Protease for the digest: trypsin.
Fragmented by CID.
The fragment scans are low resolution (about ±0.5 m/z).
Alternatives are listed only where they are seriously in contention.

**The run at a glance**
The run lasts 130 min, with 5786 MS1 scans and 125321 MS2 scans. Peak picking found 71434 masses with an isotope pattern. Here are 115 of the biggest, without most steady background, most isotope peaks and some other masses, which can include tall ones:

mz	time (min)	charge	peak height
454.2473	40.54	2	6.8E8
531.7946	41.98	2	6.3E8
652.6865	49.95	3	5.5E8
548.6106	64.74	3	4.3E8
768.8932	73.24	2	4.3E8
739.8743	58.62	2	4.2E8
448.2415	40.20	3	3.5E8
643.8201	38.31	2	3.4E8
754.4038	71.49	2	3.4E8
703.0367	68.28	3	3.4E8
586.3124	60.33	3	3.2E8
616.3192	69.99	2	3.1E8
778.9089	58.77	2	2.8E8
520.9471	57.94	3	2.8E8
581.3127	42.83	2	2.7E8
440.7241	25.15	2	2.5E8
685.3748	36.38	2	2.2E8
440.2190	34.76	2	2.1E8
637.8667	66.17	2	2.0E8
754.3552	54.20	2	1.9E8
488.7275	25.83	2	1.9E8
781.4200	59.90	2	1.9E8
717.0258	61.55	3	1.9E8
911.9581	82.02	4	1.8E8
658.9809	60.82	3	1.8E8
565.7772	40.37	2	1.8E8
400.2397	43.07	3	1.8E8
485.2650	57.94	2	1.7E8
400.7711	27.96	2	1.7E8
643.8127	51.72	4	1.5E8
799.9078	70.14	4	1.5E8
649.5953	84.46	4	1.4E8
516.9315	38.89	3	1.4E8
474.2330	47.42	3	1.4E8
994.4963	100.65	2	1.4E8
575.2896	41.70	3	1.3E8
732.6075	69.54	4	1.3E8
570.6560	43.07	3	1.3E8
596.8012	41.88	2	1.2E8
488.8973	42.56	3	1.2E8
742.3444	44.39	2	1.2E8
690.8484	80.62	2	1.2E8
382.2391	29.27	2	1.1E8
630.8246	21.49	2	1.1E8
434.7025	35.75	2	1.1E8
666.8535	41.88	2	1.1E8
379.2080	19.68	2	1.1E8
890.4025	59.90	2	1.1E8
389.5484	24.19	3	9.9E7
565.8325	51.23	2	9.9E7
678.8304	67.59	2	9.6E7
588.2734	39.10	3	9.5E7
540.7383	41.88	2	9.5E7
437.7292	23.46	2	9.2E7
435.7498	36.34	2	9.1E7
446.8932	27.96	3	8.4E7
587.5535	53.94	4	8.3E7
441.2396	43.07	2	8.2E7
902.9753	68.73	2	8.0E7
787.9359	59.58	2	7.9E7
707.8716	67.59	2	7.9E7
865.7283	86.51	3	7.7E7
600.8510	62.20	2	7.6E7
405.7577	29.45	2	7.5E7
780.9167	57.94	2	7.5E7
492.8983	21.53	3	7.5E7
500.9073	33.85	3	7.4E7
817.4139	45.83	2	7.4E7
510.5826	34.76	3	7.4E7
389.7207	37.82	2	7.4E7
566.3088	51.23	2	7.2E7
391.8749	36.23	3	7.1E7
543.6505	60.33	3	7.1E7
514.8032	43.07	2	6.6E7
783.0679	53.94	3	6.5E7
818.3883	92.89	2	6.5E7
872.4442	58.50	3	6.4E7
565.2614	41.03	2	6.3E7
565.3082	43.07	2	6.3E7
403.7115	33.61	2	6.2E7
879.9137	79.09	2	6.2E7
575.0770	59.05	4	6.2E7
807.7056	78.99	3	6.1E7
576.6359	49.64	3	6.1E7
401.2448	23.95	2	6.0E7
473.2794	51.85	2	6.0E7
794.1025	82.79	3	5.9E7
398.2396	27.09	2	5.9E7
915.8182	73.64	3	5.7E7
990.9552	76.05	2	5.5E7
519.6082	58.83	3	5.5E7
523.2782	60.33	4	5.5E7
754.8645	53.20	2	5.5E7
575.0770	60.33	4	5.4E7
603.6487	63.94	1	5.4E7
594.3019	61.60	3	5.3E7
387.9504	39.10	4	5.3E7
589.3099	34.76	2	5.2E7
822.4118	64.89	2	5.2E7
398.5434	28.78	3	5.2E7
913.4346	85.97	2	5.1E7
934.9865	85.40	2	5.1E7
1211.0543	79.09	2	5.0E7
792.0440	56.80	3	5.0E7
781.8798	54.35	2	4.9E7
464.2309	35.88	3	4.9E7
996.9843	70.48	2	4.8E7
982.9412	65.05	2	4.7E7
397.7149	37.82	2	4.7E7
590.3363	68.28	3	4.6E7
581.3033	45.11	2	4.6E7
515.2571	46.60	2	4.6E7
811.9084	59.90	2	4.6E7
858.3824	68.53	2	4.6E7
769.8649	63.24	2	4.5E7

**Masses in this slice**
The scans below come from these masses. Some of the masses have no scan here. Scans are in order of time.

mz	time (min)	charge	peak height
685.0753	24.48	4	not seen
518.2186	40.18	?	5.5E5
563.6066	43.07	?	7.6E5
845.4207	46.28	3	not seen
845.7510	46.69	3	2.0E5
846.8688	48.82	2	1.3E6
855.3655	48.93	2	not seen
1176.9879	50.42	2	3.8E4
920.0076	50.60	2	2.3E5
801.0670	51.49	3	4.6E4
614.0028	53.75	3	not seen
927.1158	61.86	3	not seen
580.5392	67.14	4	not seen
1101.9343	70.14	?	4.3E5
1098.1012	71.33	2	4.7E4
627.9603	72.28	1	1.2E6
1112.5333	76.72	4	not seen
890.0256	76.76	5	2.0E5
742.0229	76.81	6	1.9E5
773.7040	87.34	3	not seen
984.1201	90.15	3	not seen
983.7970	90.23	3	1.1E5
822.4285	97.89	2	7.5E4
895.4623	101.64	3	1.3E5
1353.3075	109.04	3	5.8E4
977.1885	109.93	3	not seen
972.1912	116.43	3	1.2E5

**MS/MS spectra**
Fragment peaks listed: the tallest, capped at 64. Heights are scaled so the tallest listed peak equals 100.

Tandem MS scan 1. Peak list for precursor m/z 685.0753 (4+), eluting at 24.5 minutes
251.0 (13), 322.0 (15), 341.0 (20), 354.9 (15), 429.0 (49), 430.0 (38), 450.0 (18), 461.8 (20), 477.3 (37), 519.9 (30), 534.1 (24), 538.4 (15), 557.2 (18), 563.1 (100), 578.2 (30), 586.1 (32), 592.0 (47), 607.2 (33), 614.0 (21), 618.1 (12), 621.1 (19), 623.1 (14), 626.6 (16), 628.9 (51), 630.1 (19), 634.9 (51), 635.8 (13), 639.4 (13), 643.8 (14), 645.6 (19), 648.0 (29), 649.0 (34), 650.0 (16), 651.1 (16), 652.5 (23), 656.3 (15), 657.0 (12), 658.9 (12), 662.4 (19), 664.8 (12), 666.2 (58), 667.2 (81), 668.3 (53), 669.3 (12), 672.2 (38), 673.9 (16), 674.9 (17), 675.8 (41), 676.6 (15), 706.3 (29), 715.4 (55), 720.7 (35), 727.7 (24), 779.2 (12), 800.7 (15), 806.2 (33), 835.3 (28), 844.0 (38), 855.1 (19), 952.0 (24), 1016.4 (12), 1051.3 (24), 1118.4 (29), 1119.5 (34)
Putative IDs:
* RGETPQPRPGHTDQESEEQQQFR, probability 99%
Peak annotations: b15 3+ at 563.1, b13 2+ at 715.4, b16 3+ at 592.0, b15 2+ at 844.0, b13 3+ at 477.3, b19 3+ at 720.7, b12-H2O 2+ at 649.0, b11 2+ at 607.2, b21 3+ at 806.2, y4 at 578.2, y5 at 706.3, y6 at 835.3, y8 at 1051.3, b17 2+ at 952.0, b8 2+ at 461.8, y2 at 322.0, b18 2+ at 1016.4

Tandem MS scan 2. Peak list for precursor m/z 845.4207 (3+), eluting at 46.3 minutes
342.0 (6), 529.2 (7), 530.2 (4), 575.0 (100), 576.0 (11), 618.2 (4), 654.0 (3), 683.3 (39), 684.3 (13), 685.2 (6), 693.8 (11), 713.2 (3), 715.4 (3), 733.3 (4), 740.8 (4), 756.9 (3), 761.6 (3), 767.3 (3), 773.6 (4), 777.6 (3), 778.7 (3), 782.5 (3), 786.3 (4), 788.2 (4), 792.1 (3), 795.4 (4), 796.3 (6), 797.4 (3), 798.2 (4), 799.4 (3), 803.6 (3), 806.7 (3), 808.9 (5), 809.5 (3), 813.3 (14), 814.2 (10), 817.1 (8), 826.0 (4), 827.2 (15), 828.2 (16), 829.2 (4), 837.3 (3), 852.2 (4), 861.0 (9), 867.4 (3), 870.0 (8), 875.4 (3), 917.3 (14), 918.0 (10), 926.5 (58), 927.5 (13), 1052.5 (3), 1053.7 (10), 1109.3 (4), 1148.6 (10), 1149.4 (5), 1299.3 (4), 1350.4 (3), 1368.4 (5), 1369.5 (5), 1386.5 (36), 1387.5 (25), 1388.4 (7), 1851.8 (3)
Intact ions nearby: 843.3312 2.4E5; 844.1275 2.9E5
Putative IDs:
* EAGTAPAKEEDEASPPSALPPGLGSR, probability 90%
Peak annotations: y12 2+ at 575.0, b19 2+ at 926.5, y7 at 683.3, b14 at 1386.5, b14 13C at 1387.5, a9 at 827.2, b19-H2O 2+ at 917.3, y7 13C at 684.3, b14 2+ at 693.8, y12 at 1148.6, b18-H2O 2+ at 861.0, b18 2+ at 870.0, y8 at 796.3, y12 13C at 1149.4, y13 2+ at 618.2, b15-H2O 2+ at 733.3, b13 at 1299.3, y9 at 867.4, y14 2+ at 654.0, b9-H2O at 837.3, y24 3+ at 778.7, y8 13C at 797.4, b19 at 1851.8

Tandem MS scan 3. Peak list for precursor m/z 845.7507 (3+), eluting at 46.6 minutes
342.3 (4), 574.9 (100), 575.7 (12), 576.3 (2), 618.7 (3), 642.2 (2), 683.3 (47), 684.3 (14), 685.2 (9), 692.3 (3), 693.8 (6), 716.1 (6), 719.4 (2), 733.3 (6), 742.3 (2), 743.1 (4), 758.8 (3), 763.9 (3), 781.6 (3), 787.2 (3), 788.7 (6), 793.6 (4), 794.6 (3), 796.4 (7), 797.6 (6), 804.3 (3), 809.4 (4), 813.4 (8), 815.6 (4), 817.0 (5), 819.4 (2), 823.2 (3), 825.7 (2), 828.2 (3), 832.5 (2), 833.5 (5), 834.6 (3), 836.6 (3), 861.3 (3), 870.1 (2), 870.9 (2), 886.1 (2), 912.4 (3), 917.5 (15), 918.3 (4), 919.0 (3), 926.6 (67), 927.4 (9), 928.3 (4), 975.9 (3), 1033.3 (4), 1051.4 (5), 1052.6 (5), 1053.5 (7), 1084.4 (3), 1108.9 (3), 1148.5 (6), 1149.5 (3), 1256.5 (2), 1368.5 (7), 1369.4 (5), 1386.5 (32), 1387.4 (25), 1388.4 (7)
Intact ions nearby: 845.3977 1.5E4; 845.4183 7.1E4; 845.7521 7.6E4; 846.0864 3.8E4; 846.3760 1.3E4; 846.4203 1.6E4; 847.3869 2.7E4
Putative IDs:
* EAGTAPAKEEDEASPPSALPPGLGSR as its M+1 isotope, probability 40%
Peak annotations: y12 2+ at 574.9, b19 2+ at 926.6, y7 at 683.3, b14 at 1386.5, b14 13C at 1387.4, b19-H2O 2+ at 917.5, y7 13C at 684.3, b14-H2O at 1368.5, y8 at 796.4, b14 2+ at 693.8, y12 at 1148.5, y11 at 1051.4, y12 13C at 1149.5, b15 2+ at 742.3

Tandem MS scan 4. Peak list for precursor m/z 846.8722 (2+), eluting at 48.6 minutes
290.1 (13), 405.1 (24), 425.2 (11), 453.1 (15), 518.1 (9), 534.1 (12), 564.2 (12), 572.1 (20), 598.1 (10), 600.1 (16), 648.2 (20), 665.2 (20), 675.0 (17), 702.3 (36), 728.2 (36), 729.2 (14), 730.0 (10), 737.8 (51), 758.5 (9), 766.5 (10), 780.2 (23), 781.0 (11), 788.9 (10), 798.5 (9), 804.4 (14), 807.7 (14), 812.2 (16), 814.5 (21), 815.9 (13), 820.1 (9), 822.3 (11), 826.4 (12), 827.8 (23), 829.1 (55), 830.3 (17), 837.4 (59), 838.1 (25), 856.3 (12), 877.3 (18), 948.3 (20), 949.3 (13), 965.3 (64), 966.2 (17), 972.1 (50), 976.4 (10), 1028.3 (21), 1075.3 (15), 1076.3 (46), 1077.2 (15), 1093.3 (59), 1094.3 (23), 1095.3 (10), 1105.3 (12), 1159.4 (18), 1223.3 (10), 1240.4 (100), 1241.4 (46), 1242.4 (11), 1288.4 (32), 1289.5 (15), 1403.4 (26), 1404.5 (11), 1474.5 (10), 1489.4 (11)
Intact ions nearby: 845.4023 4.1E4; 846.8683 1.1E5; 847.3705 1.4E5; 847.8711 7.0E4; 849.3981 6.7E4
Putative IDs:
* FAAYFQQGDMESNGK, probability 99%
Peak annotations: y11 at 1240.4, y9 at 965.3, y8 at 837.4, y10 at 1093.3, y13 2+ at 737.8, y10-NH3 at 1076.3, y11 13C at 1241.4, y12 2+ at 702.3, b6 at 728.2, b11 at 1288.4, y12 at 1403.4, y4 at 405.1, y10 13C at 1094.3, y7 at 780.2, b9 at 1028.3, y6-NH3 at 648.2, y6 at 665.2, a5 at 572.1, b10 at 1159.4, y9 13C at 966.2, b5 at 600.1, y10-NH3 13C at 1077.2, b4 at 453.1, b11 13C at 1289.5, y10-H2O at 1075.3, b6 13C at 729.2, b3 at 290.1, b7 at 856.3, y5 at 534.1, b13 at 1489.4, y12 13C at 1404.5, a4 at 425.2, y13 at 1474.5

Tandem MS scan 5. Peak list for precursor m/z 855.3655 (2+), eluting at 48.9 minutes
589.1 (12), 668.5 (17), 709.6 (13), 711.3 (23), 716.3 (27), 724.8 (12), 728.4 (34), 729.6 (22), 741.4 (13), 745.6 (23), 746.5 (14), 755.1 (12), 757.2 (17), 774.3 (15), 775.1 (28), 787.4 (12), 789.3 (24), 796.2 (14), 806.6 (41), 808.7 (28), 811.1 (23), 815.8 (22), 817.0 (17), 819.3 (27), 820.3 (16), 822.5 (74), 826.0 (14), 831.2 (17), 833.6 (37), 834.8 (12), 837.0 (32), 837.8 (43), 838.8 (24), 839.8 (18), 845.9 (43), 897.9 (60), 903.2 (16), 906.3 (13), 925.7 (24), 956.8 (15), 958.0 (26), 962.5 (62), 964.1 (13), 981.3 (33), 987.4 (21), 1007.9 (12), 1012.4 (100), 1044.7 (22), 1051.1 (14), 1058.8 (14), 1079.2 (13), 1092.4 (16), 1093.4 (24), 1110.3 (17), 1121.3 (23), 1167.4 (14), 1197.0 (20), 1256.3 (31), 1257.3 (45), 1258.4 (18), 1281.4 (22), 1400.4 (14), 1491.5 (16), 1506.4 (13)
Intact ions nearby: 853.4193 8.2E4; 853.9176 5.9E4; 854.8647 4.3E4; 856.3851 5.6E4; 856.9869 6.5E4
Putative IDs:
* FAAYFQQGDM[+15.9949]ESNGK as its M+1 isotope, probability 40%
* FAAYFQ[+0.9840]QGDM[+15.9949]ESNGK, probability 25%
* FAAYFQQGDM[+15.9949]ESN[+0.9840]GK, probability 10%
* FAAYFQQ[+0.9840]GDM[+15.9949]ESNGK, probability 5%
Peak annotations for the first candidate: parent-H2O 2+ at 845.9, b6 at 728.4, y9 at 981.3, y11 at 1256.3, b6-NH3 at 711.3, y7 at 796.2

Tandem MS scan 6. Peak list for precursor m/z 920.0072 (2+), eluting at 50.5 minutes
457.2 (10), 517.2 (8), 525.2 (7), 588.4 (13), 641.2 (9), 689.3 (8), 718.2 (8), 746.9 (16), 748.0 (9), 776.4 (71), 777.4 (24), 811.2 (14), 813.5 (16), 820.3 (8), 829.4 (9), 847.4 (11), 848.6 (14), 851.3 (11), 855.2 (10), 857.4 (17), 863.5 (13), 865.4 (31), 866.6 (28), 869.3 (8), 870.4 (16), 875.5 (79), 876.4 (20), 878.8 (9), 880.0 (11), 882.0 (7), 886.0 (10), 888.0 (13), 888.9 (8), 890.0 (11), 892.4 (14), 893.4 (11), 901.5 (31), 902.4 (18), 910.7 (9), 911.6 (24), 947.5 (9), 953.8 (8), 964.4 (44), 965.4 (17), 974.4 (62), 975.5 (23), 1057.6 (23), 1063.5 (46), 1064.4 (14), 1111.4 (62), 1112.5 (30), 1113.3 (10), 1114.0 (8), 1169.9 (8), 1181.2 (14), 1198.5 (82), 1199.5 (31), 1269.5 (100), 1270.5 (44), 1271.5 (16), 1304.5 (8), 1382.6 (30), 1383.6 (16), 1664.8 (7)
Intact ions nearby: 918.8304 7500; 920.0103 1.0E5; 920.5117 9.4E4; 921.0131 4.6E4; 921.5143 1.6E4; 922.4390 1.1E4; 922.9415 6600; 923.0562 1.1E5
Putative IDs:
* LSQQIASHVVSTATQLR, probability 99%
Peak annotations: y12 at 1269.5, y11 at 1198.5, y8 at 875.5, y7 at 776.4, y9 at 974.4, y10 at 1111.4, b10 at 1063.5, b9 at 964.4, y12 13C at 1270.5, b8 at 865.4, y11 13C at 1199.5, y13 at 1382.6, y10 13C at 1112.5, y7 13C at 777.4, y9 13C at 975.5, y8 13C at 876.4, b9 13C at 965.4, y14-H2O 2+ at 746.9, y13 13C at 1383.6, b10 13C at 1064.4, y16 2+ at 863.5, b4 at 457.2, parent-H2O 2+ at 910.7, b6 at 641.2, y6 at 689.3, y4 at 517.2, b13-H2O at 1304.5, b16 at 1664.8

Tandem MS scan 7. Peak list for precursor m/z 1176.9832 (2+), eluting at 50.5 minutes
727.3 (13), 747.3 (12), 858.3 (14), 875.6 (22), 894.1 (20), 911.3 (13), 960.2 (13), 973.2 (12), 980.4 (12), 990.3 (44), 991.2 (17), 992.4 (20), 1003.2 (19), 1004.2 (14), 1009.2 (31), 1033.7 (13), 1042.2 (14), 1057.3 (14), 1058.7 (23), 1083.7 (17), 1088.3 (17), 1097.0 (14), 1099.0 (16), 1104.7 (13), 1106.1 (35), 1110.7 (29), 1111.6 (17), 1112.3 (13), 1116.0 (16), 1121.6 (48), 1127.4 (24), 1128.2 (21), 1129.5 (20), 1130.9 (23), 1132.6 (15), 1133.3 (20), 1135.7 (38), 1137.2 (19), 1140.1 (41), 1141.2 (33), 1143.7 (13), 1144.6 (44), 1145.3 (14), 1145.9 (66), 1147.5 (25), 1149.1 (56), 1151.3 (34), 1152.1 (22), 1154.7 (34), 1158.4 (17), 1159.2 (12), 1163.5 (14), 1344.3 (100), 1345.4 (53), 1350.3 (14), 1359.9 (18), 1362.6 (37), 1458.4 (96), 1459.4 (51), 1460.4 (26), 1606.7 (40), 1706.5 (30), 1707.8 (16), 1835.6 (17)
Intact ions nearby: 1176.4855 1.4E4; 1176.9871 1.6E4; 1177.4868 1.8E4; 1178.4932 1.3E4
Putative IDs:
* VSVC[+57.0215]AETFNPDEEEEDN[+0.9840]DPR, probability 30%
* VSVC[+57.0215]AETFNPDEEEEDNDPR as its M+1 isotope, probability 25%
* VSVC[+57.0215]AETFN[+0.9840]PDEEEEDNDPR, probability 10%
Peak annotations for the first candidate: y11 at 1345.4, b9-H2O at 990.3, y13 at 1606.7, y19 2+ at 1127.4, y9 at 1133.3, b8 at 894.1, b10-NH3 at 1088.3, y14 at 1707.8, y7-NH3 at 858.3, a9 at 980.4, b7 at 747.3

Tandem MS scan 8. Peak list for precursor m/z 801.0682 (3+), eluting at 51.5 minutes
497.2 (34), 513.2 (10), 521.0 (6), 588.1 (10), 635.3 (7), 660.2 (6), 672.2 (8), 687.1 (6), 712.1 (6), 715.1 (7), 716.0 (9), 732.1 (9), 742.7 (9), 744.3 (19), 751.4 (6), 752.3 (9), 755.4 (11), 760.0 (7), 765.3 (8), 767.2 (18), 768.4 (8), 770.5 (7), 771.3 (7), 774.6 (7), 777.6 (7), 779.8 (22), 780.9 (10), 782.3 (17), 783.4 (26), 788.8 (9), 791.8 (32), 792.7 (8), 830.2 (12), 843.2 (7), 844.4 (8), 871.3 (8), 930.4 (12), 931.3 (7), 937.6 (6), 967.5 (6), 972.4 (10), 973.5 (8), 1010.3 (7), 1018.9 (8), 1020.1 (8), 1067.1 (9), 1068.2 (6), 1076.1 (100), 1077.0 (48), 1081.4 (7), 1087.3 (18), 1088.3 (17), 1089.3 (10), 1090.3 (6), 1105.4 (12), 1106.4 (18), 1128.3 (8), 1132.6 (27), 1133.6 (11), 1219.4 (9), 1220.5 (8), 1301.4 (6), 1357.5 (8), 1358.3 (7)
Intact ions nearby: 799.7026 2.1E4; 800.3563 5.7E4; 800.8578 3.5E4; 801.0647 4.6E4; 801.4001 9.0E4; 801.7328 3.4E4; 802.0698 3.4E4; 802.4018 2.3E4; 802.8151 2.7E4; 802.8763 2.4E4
Putative IDs:
* HIDCAQVYQNEKEVGVALQEK, probability 99%
Peak annotations: y19 2+ at 1076.1, y20 2+ at 1132.6, b13 2+ at 779.8, y7 at 744.3, b7 at 767.2, b8 at 930.4, y20 3+ at 755.4, y5 at 588.1, y9 at 972.4, b20 3+ at 752.3, b20 2+ at 1128.3, y9 13C at 973.5, y12 2+ at 672.2, y8 at 843.2, b12 2+ at 715.1, y6 at 687.1, b11 at 1301.4

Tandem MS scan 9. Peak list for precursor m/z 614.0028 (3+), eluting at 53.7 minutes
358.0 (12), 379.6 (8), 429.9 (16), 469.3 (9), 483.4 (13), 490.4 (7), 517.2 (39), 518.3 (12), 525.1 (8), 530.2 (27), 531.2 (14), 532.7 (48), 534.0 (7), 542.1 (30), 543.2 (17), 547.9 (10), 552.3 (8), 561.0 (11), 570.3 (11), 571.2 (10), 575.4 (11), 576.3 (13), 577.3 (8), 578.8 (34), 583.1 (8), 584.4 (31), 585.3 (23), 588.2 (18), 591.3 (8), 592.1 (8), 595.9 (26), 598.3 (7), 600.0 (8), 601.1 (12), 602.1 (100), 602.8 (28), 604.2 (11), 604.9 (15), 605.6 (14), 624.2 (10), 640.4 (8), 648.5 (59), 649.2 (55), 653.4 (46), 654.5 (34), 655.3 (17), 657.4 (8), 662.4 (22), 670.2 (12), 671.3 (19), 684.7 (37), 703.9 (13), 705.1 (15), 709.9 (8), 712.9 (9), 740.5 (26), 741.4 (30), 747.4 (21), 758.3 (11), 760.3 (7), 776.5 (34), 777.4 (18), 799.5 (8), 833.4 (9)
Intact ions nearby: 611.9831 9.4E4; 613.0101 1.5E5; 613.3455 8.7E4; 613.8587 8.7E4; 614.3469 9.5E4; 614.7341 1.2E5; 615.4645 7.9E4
Putative IDs:
* LSQ[+0.9840]QIASHVVSTATQLR, probability 45%
* LSQQ[+0.9840]IASHVVSTATQLR, probability 45%
Positional isomers that this scan does not fully resolve.
Peak annotations for the first candidate: b10 2+ at 532.7, y4 at 517.2, y7 at 776.5, b13 2+ at 662.4, y7 13C at 777.4, y5 at 588.2, b9 2+ at 483.4, b11 2+ or y16 3+ at 576.3, y4 13C at 518.3, b16 2+ at 833.4, b14 2+ at 712.9, y11 2+ at 600.0

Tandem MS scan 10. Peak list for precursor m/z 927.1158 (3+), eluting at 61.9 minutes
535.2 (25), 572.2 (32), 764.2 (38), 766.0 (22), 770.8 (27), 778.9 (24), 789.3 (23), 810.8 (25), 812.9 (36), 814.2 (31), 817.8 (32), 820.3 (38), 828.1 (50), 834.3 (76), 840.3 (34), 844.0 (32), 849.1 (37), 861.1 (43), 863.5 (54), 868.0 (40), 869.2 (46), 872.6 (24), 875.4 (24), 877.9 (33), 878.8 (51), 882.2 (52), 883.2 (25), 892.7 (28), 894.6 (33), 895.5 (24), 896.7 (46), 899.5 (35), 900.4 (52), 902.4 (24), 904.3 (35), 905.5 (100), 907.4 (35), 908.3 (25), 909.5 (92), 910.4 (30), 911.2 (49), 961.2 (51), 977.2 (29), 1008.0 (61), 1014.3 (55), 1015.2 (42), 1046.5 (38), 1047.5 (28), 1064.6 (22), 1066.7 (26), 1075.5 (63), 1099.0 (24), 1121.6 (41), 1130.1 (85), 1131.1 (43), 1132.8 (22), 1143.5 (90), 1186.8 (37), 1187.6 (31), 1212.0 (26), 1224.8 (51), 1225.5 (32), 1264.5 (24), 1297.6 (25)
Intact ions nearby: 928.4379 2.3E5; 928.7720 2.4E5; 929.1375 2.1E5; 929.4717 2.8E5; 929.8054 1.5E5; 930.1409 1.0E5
Putative IDs:
* YDKIEDM[+15.9949]AMMTHLHEPAVLYNLK as its M+1 isotope, probability 85%
Peak annotations: y19 2+ at 1130.1, y17 2+ at 1008.0, b7 at 911.2, b19 2+ at 1121.6, b6 at 764.2, y7 at 820.3, y9 at 1046.5, y20 2+ at 1186.8, y9 13C at 1047.5, b13-H2O 2+ at 789.3

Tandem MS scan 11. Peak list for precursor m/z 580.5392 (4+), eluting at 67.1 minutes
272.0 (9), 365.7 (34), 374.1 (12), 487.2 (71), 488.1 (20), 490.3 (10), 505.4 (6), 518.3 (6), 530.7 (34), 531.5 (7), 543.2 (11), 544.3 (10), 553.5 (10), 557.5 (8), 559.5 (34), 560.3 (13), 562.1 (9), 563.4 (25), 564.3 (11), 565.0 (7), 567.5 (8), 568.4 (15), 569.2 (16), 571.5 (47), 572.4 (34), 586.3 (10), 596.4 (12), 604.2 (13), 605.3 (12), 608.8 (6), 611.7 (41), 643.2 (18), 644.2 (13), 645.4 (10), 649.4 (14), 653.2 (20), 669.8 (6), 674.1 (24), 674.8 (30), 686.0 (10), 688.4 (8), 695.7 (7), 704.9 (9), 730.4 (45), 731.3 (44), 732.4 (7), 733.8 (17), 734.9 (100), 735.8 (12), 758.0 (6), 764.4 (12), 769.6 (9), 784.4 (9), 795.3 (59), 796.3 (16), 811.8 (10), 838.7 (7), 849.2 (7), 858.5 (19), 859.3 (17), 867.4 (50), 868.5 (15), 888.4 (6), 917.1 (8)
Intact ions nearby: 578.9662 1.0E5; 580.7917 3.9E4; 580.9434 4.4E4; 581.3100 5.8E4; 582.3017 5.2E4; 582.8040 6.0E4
Putative IDs:
* TREGN[+0.9840]DLYHEMIESGVINLK, probability 85%
Peak annotations: y4 at 487.2, b13 2+ at 795.3, b15 2+ at 867.4, y7 at 730.4, b16 3+ at 611.7, b13 3+ at 530.7, y7 2+ at 365.7, b6 or b11 2+ at 674.1, y4 13C at 488.1, b15-H2O 2+ at 858.5, y6 at 643.2, y3 at 374.1, y5 at 586.3, b16 2+ at 917.1, b14 2+ at 838.7, b10 2+ at 608.8, y13-H2O 2+ at 758.0

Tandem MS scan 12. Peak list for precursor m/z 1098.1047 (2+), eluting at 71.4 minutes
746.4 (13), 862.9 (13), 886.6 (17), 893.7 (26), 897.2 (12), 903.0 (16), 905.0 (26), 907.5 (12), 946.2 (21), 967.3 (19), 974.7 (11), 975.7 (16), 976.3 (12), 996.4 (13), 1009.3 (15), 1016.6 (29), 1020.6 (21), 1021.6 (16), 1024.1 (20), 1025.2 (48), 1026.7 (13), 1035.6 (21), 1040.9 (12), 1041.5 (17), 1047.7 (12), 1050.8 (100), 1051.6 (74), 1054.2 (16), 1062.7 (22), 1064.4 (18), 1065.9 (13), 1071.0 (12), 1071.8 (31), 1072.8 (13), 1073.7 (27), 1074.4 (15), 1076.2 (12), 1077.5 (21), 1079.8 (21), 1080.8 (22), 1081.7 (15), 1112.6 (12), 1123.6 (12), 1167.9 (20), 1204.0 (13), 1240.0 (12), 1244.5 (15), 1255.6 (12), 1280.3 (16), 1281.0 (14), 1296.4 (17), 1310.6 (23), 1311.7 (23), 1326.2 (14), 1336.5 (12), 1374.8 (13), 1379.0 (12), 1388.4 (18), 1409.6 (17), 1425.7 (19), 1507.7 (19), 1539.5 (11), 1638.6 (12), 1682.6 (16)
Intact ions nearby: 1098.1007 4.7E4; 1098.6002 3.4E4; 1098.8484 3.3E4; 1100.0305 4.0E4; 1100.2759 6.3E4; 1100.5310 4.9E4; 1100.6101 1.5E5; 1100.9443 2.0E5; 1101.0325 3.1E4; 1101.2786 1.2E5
Putative IDs: no peptide assigned

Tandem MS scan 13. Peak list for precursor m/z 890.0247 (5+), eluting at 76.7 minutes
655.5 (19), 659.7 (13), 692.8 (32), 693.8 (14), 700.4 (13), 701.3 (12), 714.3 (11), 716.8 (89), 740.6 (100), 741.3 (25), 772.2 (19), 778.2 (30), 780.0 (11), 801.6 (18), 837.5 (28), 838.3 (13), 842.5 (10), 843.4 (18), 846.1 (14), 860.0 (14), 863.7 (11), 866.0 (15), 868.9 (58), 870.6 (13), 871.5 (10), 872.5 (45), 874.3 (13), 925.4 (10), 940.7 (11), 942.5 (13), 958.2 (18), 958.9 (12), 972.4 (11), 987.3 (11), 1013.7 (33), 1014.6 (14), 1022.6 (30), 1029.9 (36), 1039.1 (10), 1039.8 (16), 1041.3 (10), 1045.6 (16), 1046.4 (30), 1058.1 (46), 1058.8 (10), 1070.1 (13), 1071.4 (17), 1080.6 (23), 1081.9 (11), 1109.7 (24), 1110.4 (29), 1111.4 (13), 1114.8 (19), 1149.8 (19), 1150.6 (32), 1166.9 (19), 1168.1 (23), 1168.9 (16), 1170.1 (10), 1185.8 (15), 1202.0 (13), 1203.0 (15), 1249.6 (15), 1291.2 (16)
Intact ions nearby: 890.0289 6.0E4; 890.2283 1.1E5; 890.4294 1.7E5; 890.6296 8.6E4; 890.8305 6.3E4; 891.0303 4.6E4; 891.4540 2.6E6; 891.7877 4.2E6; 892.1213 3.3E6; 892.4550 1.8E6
Putative IDs:
* HEAFESDLAAHQDRVEQIAAIAQELNELDYHDAVNVNDR, probability 90%
Peak annotations: b20 3+ at 740.6, b19 3+ at 716.8, y18 2+ at 1058.1, y17 2+ at 1022.6, y19 2+ at 1114.8, b10 at 1071.4, y21 2+ at 1185.8, b22 2+ at 1202.0

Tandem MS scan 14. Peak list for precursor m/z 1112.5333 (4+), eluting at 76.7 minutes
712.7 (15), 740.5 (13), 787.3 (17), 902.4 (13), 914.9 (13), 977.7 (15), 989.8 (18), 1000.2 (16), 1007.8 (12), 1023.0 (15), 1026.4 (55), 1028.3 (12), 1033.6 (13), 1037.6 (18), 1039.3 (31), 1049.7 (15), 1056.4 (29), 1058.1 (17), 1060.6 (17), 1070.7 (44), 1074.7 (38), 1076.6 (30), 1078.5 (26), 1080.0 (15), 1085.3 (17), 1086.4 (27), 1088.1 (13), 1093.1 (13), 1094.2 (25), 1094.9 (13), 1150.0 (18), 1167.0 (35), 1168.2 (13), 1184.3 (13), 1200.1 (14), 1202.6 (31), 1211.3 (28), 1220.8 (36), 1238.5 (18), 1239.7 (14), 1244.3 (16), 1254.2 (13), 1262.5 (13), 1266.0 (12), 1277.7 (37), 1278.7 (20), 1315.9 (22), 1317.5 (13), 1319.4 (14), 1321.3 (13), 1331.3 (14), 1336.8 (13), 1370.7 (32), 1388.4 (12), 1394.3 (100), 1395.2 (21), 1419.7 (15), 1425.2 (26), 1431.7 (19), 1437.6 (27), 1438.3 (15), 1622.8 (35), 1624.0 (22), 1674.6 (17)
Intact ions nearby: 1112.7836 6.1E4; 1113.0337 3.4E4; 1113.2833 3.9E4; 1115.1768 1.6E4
Putative IDs:
* HEAFESDLAAHQDRVEQIAAIAQELNELDYHDAVNVNDR as its M+1 isotope, probability 90%
Peak annotations: y37 3+ at 1394.3, b19 2+ at 1074.7, b34 3+ at 1277.7, b32 3+ at 1220.8, b21 2+ at 1167.0, b29 2+ at 1622.8, y24 2+ at 1370.7, y9 or b18 2+ at 1039.3, y10 at 1202.6, y32 3+ at 1211.3, y20 2+ at 1150.0, y18 2+ at 1058.1, y7 at 787.3, y11 at 1317.5, y8 at 902.4, b23 2+ at 1266.0

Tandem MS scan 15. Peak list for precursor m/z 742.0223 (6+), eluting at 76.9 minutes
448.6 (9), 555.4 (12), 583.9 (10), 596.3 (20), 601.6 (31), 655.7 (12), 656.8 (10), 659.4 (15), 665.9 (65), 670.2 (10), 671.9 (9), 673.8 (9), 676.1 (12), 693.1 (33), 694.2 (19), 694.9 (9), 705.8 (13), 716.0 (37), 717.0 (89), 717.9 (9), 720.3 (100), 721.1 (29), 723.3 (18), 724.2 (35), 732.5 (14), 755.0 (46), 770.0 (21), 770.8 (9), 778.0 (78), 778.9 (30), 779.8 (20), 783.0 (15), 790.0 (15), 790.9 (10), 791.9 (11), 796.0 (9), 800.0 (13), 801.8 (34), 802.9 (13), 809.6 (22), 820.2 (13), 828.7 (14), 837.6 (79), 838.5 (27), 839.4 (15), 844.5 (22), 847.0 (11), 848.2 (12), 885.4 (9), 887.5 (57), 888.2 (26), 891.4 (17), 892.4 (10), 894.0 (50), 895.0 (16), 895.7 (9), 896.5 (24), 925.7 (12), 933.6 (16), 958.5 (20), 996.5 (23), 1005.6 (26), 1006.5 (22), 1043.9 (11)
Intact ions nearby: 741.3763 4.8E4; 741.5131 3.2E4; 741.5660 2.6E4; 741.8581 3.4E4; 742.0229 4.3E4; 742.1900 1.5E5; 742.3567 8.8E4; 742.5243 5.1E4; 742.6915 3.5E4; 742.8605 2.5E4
Putative IDs: no confident match

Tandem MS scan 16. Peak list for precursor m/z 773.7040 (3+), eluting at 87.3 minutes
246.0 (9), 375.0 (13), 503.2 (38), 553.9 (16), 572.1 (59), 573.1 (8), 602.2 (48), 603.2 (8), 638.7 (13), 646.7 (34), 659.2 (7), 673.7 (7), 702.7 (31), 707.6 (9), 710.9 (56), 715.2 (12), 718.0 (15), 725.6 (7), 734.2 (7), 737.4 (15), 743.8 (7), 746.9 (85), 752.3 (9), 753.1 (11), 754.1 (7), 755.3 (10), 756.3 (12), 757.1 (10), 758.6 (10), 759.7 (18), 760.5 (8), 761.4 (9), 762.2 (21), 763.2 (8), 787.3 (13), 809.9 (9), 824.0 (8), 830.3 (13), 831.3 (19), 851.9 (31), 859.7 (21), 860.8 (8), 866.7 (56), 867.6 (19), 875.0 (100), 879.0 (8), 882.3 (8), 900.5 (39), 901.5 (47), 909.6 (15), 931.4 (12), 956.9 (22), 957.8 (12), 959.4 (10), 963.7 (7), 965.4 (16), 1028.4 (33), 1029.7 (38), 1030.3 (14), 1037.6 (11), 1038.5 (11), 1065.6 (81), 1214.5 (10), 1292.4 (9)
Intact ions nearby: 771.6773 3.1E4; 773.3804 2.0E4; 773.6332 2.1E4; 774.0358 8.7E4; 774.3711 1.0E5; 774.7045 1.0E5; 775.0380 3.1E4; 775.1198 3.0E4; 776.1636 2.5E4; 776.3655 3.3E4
Putative IDs:
* LETDISQIQGEMEDIIQEAR as its M+1 isotope, probability 45%
* LETDISQIQGEMEDIIQ[+0.9840]EAR, probability 25%
* LETDISQIQ[+0.9840]GEMEDIIQEAR, probability 10%
Peak annotations for the first candidate: b5 at 572.1, b8 at 900.5, y4 at 503.2, b9 at 1028.4, b15 2+ at 851.9, y14 2+ at 830.3, b7 at 787.3, y3 at 375.0, y18 2+ at 1038.5, b11 at 1214.5, y2 at 246.0, b8-H2O at 882.3, b5 13C at 573.1, b6 at 659.2, b12 2+ at 673.7

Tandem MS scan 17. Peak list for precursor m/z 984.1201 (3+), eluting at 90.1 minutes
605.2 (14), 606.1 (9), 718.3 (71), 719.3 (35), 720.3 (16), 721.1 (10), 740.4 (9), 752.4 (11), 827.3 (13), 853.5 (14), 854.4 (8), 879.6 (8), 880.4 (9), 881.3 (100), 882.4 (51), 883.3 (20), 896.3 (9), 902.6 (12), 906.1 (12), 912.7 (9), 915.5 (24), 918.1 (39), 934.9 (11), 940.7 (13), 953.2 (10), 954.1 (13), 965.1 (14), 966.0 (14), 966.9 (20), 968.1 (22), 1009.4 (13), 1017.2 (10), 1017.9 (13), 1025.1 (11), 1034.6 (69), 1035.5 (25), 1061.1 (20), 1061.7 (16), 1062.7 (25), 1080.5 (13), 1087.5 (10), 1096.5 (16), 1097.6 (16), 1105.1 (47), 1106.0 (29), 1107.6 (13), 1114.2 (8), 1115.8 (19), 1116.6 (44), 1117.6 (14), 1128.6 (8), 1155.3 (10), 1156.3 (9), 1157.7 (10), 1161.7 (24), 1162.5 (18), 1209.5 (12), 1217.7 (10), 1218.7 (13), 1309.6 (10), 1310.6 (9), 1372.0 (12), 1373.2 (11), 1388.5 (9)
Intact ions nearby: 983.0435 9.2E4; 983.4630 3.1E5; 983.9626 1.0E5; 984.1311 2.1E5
Putative IDs:
* SAILEILSSTVEDSGQ[+0.9840]YNC[+57.0215]YIEN[+0.9840]ASGK, probability 35%
* SAILEILSSTVEDSGQ[+0.9840]YN[+0.9840]C[+57.0215]YIENASGK, probability 25%
* SAILEILSSTVEDSGQYN[+0.9840]C[+57.0215]YIEN[+0.9840]ASGK, probability 20%
Positional isomers that this scan does not fully resolve.
Peak annotations for the first candidate: b19 2+ at 1034.6, b20 2+ at 1116.6, y19 2+ at 1062.7, b7 at 740.4

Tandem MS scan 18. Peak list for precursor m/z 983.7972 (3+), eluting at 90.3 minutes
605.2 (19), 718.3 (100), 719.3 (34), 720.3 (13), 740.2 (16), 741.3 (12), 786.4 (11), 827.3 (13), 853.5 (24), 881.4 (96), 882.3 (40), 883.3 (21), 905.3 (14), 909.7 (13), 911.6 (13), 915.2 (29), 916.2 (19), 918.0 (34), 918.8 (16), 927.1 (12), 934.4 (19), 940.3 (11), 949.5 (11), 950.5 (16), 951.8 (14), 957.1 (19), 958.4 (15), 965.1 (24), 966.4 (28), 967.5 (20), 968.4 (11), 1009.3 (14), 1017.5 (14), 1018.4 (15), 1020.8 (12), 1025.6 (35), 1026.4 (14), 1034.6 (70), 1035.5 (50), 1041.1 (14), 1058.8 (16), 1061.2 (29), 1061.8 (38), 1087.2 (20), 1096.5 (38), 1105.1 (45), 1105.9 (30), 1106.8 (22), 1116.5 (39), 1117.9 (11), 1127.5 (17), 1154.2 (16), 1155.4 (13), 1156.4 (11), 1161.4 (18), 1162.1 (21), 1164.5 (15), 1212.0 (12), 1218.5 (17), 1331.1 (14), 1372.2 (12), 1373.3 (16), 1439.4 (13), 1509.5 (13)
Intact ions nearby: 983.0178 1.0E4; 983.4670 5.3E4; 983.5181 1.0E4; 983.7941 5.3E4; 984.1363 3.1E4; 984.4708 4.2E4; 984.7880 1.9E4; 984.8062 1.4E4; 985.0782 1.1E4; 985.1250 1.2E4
Putative IDs:
* SAILEILSSTVEDSGQYNC[+57.0215]YIENASGK as its M+1 isotope, probability 80%
Peak annotations: y7 at 718.3, y8 at 881.4, b19 2+ at 1034.6, y20 2+ at 1105.1, y8 13C at 882.3, b20 2+ at 1116.5, y19 2+ at 1061.8, b19-H2O 2+ at 1025.6, y16 2+ at 918.0, y7 13C at 719.3, y15 2+ at 853.5, y6 at 605.2, y21 2+ at 1161.4, y22 2+ at 1218.5, b25 2+ at 1373.3, y18 2+ at 1018.4, b8 at 827.3

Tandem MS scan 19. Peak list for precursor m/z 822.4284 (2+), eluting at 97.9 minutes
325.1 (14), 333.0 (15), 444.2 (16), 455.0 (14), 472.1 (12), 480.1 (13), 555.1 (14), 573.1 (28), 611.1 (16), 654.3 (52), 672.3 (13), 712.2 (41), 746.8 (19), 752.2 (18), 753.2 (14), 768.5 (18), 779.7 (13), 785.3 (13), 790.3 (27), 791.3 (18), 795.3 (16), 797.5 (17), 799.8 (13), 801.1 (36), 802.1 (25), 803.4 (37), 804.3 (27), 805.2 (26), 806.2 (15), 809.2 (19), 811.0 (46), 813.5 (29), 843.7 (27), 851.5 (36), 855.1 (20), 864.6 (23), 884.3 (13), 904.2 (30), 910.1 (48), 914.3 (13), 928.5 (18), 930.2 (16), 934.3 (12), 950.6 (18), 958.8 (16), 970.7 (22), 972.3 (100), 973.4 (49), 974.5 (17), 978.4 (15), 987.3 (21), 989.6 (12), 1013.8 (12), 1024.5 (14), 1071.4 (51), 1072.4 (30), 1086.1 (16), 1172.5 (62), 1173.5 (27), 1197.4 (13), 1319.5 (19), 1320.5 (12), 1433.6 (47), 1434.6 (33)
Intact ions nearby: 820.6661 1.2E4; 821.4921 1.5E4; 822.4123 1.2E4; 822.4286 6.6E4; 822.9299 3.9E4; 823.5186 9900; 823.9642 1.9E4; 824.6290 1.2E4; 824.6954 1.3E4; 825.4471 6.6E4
Putative IDs:
* PINFTVFLTMFGEK, probability 99%
Peak annotations: y8 at 972.3, y10 at 1172.5, b6-H2O at 654.3, y9 at 1071.4, y8 13C at 973.4, y12 at 1433.6, y6 at 712.2, y12 13C at 1434.6, y9 13C at 1072.4, parent-H2O 2+ at 813.5, b5 at 573.1, y10 13C at 1173.5, y11 at 1319.5, a4 at 444.2, y5 at 611.1, y3 at 333.0, b3 at 325.1, b5-H2O at 555.1, y4 at 480.1, b6 at 672.3, b4 at 472.1, y11 13C at 1320.5

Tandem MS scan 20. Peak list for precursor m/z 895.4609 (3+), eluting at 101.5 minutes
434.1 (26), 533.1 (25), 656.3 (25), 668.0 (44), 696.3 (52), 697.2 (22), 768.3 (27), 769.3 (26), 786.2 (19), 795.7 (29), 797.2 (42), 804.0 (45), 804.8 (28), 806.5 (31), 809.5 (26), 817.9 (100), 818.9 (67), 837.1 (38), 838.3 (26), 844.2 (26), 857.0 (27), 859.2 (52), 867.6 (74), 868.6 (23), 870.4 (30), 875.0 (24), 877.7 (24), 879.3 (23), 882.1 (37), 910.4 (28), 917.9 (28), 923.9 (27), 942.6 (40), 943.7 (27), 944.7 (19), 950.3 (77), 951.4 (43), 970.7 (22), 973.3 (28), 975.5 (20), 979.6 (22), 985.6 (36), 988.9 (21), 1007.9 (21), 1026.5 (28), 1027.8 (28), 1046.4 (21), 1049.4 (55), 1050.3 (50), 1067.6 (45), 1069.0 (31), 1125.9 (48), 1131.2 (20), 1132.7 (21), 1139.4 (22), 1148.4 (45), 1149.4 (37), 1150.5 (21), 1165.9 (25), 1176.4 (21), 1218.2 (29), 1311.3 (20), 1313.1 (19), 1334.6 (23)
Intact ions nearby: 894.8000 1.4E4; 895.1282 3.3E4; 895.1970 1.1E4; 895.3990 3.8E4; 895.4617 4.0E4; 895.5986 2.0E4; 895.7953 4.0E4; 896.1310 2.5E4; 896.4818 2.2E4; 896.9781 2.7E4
Putative IDs:
* YSPDC[+57.0215]TIIVVSNPVDILTYVTWK as its M+1 isotope, probability 90%
Peak annotations: y14 2+ at 817.9, b8 at 950.3, y15 2+ at 867.6, b9 at 1049.4, y5 at 696.3, b20 2+ at 1125.9, b10 at 1148.4, y11 2+ at 668.0, b8 13C at 951.4, y6 at 797.2, b7 at 837.1, b10 13C at 1149.4, b18-H2O 2+ at 985.6, y7 at 910.4, y13 2+ at 768.3, y16 2+ at 923.9, b7 13C at 838.3, y3 at 434.1, y4 at 533.1, y11 at 1334.6, y5 13C at 697.2, b21 2+ at 1176.4

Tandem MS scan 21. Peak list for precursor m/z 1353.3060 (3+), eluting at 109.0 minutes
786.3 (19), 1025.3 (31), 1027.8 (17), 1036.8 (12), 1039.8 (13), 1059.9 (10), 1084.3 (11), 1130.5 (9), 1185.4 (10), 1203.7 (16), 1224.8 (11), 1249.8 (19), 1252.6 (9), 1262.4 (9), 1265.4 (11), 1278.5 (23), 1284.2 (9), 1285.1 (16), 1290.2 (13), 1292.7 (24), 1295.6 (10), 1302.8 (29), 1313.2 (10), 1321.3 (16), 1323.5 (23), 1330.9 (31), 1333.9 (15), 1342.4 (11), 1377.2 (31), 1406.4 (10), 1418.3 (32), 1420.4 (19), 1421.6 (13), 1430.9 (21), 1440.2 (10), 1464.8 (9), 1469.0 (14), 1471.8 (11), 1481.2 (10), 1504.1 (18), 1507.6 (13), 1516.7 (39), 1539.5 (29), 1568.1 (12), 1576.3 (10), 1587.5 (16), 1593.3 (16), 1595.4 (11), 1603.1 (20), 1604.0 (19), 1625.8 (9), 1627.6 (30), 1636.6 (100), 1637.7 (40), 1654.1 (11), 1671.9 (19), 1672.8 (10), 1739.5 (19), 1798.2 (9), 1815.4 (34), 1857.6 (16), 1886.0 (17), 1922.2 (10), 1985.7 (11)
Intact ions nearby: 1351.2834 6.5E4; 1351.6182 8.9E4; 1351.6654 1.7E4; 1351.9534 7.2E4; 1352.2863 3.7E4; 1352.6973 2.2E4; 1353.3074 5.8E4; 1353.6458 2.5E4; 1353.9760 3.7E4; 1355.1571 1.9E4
Putative IDs:
* ESQEQLAPLSDDFLLDALSQDFSSPANISSLEFEDAK as its M+1 isotope, probability 90%
Peak annotations: y30 2+ at 1636.6, b28 2+ at 1516.7, y9 at 1025.3, y12 at 1323.5, y13 at 1420.4, y31 2+ at 1671.9, b7 at 786.3, y29 2+ at 1587.5, y14 at 1507.6, b19 2+ or y19 2+ at 1036.8, b18 at 1985.7, b33 2+ at 1798.2, y11 at 1252.6

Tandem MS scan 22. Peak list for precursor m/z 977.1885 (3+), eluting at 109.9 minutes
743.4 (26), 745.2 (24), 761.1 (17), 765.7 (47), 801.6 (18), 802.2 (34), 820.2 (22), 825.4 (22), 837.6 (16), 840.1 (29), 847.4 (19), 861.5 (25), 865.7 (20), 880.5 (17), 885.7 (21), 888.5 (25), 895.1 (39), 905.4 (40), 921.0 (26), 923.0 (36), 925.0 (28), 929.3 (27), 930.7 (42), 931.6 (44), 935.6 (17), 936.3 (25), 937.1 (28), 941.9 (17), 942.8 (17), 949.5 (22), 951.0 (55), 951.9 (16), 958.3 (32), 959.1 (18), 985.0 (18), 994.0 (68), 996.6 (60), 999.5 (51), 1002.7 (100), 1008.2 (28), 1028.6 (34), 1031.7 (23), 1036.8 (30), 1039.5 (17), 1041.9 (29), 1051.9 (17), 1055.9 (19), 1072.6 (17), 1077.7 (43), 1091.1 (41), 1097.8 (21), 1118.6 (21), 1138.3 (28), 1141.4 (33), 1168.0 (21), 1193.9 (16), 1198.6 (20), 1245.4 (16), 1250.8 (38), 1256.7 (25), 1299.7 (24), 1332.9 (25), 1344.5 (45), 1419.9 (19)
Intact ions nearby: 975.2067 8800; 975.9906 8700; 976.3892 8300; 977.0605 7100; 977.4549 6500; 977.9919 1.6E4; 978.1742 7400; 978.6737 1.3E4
Putative IDs:
* VAGM[+15.9949]LQNFEGNAVAAIAGGLVDAEALVALK as its M+1 isotope, probability 50%
Peak annotations: b20 2+ at 951.0, b16 2+ at 802.2, y10 at 1028.6, y11 at 1141.4, y7 at 743.4, b27 2+ at 1299.7, y12 at 1198.6, b25 2+ at 1193.9, b17 2+ at 837.6

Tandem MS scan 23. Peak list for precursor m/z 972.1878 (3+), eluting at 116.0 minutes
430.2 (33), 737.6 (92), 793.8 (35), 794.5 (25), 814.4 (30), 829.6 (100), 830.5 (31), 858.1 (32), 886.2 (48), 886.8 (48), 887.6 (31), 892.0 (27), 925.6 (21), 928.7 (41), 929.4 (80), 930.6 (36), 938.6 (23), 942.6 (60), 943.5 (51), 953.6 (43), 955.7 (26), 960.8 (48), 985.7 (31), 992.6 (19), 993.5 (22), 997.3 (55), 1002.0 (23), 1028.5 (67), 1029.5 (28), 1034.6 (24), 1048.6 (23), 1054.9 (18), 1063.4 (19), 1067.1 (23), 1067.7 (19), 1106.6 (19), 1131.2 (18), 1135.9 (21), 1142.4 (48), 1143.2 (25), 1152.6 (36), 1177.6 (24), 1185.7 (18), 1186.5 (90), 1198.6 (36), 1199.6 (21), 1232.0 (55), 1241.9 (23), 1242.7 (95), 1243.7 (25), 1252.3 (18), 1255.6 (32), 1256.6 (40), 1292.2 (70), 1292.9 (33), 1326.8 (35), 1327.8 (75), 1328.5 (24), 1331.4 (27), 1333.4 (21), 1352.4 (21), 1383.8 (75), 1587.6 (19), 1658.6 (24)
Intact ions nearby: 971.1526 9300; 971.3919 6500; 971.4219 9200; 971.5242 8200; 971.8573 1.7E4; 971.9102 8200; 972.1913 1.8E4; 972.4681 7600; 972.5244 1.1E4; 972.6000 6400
Putative IDs:
* VAGMLQNFEGN[+0.9840]AVAAIAGGLVDAEALVALK as its M+1 isotope, probability 45%
* VAGMLQ[+0.9840]NFEGNAVAAIAGGLVDAEALVALK as its M+1 isotope, probability 15%
Peak annotations for the first candidate: b26 2+ at 1242.7, b15 2+ at 737.6, b25 2+ at 1186.5, y9 at 929.4, b28 2+ at 1327.8, b27 2+ at 1292.2, y10 at 1028.5, b19 2+ at 886.8, y12 at 1198.6, y14 at 1326.8, y4 at 430.2, y13 at 1255.6, b18 2+ at 858.1, y8 at 814.4, y10 13C at 1029.5, b16 2+ at 794.5, b17 at 1658.6, b21 2+ at 993.5, y12 13C at 1199.6, b16 at 1587.6

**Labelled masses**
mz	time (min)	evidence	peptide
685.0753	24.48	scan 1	RGETPQPRPGHTDQESEEQQQFR
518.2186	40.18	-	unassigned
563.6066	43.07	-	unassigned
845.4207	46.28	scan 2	EAGTAPAKEEDEASPPSALPPGLGSR
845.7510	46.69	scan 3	EAGTAPAKEEDEASPPSALPPGLGSR as its M+1 isotope (only a guess)
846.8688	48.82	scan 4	FAAYFQQGDMESNGK
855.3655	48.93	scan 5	FAAYFQQGDM[+15.9949]ESNGK as its M+1 isotope (modification uncertain)
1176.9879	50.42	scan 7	VSVC[+57.0215]AETFNPDEEEEDN[+0.9840]DPR (only a guess)
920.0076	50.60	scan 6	LSQQIASHVVSTATQLR
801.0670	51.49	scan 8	HIDCAQVYQNEKEVGVALQEK
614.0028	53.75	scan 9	LSQ[+0.9840]QIASHVVSTATQLR (site uncertain)
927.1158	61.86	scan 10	YDKIEDM[+15.9949]AMMTHLHEPAVLYNLK as its M+1 isotope
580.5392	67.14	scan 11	TREGN[+0.9840]DLYHEMIESGVINLK
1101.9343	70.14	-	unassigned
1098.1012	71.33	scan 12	unassigned
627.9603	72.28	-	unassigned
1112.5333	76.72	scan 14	HEAFESDLAAHQDRVEQIAAIAQELNELDYHDAVNVNDR as its M+1 isotope
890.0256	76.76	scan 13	HEAFESDLAAHQDRVEQIAAIAQELNELDYHDAVNVNDR
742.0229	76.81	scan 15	unassigned
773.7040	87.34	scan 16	LETDISQIQGEMEDIIQEAR as its M+1 isotope (only a guess)
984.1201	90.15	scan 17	SAILEILSSTVEDSGQ[+0.9840]YNC[+57.0215]YIEN[+0.9840]ASGK (only a guess)
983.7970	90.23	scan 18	SAILEILSSTVEDSGQYNC[+57.0215]YIENASGK as its M+1 isotope (uncertain)
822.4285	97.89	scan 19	PINFTVFLTMFGEK
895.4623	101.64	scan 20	YSPDC[+57.0215]TIIVVSNPVDILTYVTWK as its M+1 isotope
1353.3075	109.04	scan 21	ESQEQLAPLSDDFLLDALSQDFSSPANISSLEFEDAK as its M+1 isotope
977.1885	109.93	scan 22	VAGM[+15.9949]LQNFEGNAVAAIAGGLVDAEALVALK as its M+1 isotope (only a guess)
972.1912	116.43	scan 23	VAGMLQNFEGN[+0.9840]AVAAIAGGLVDAEALVALK as its M+1 isotope (only a guess)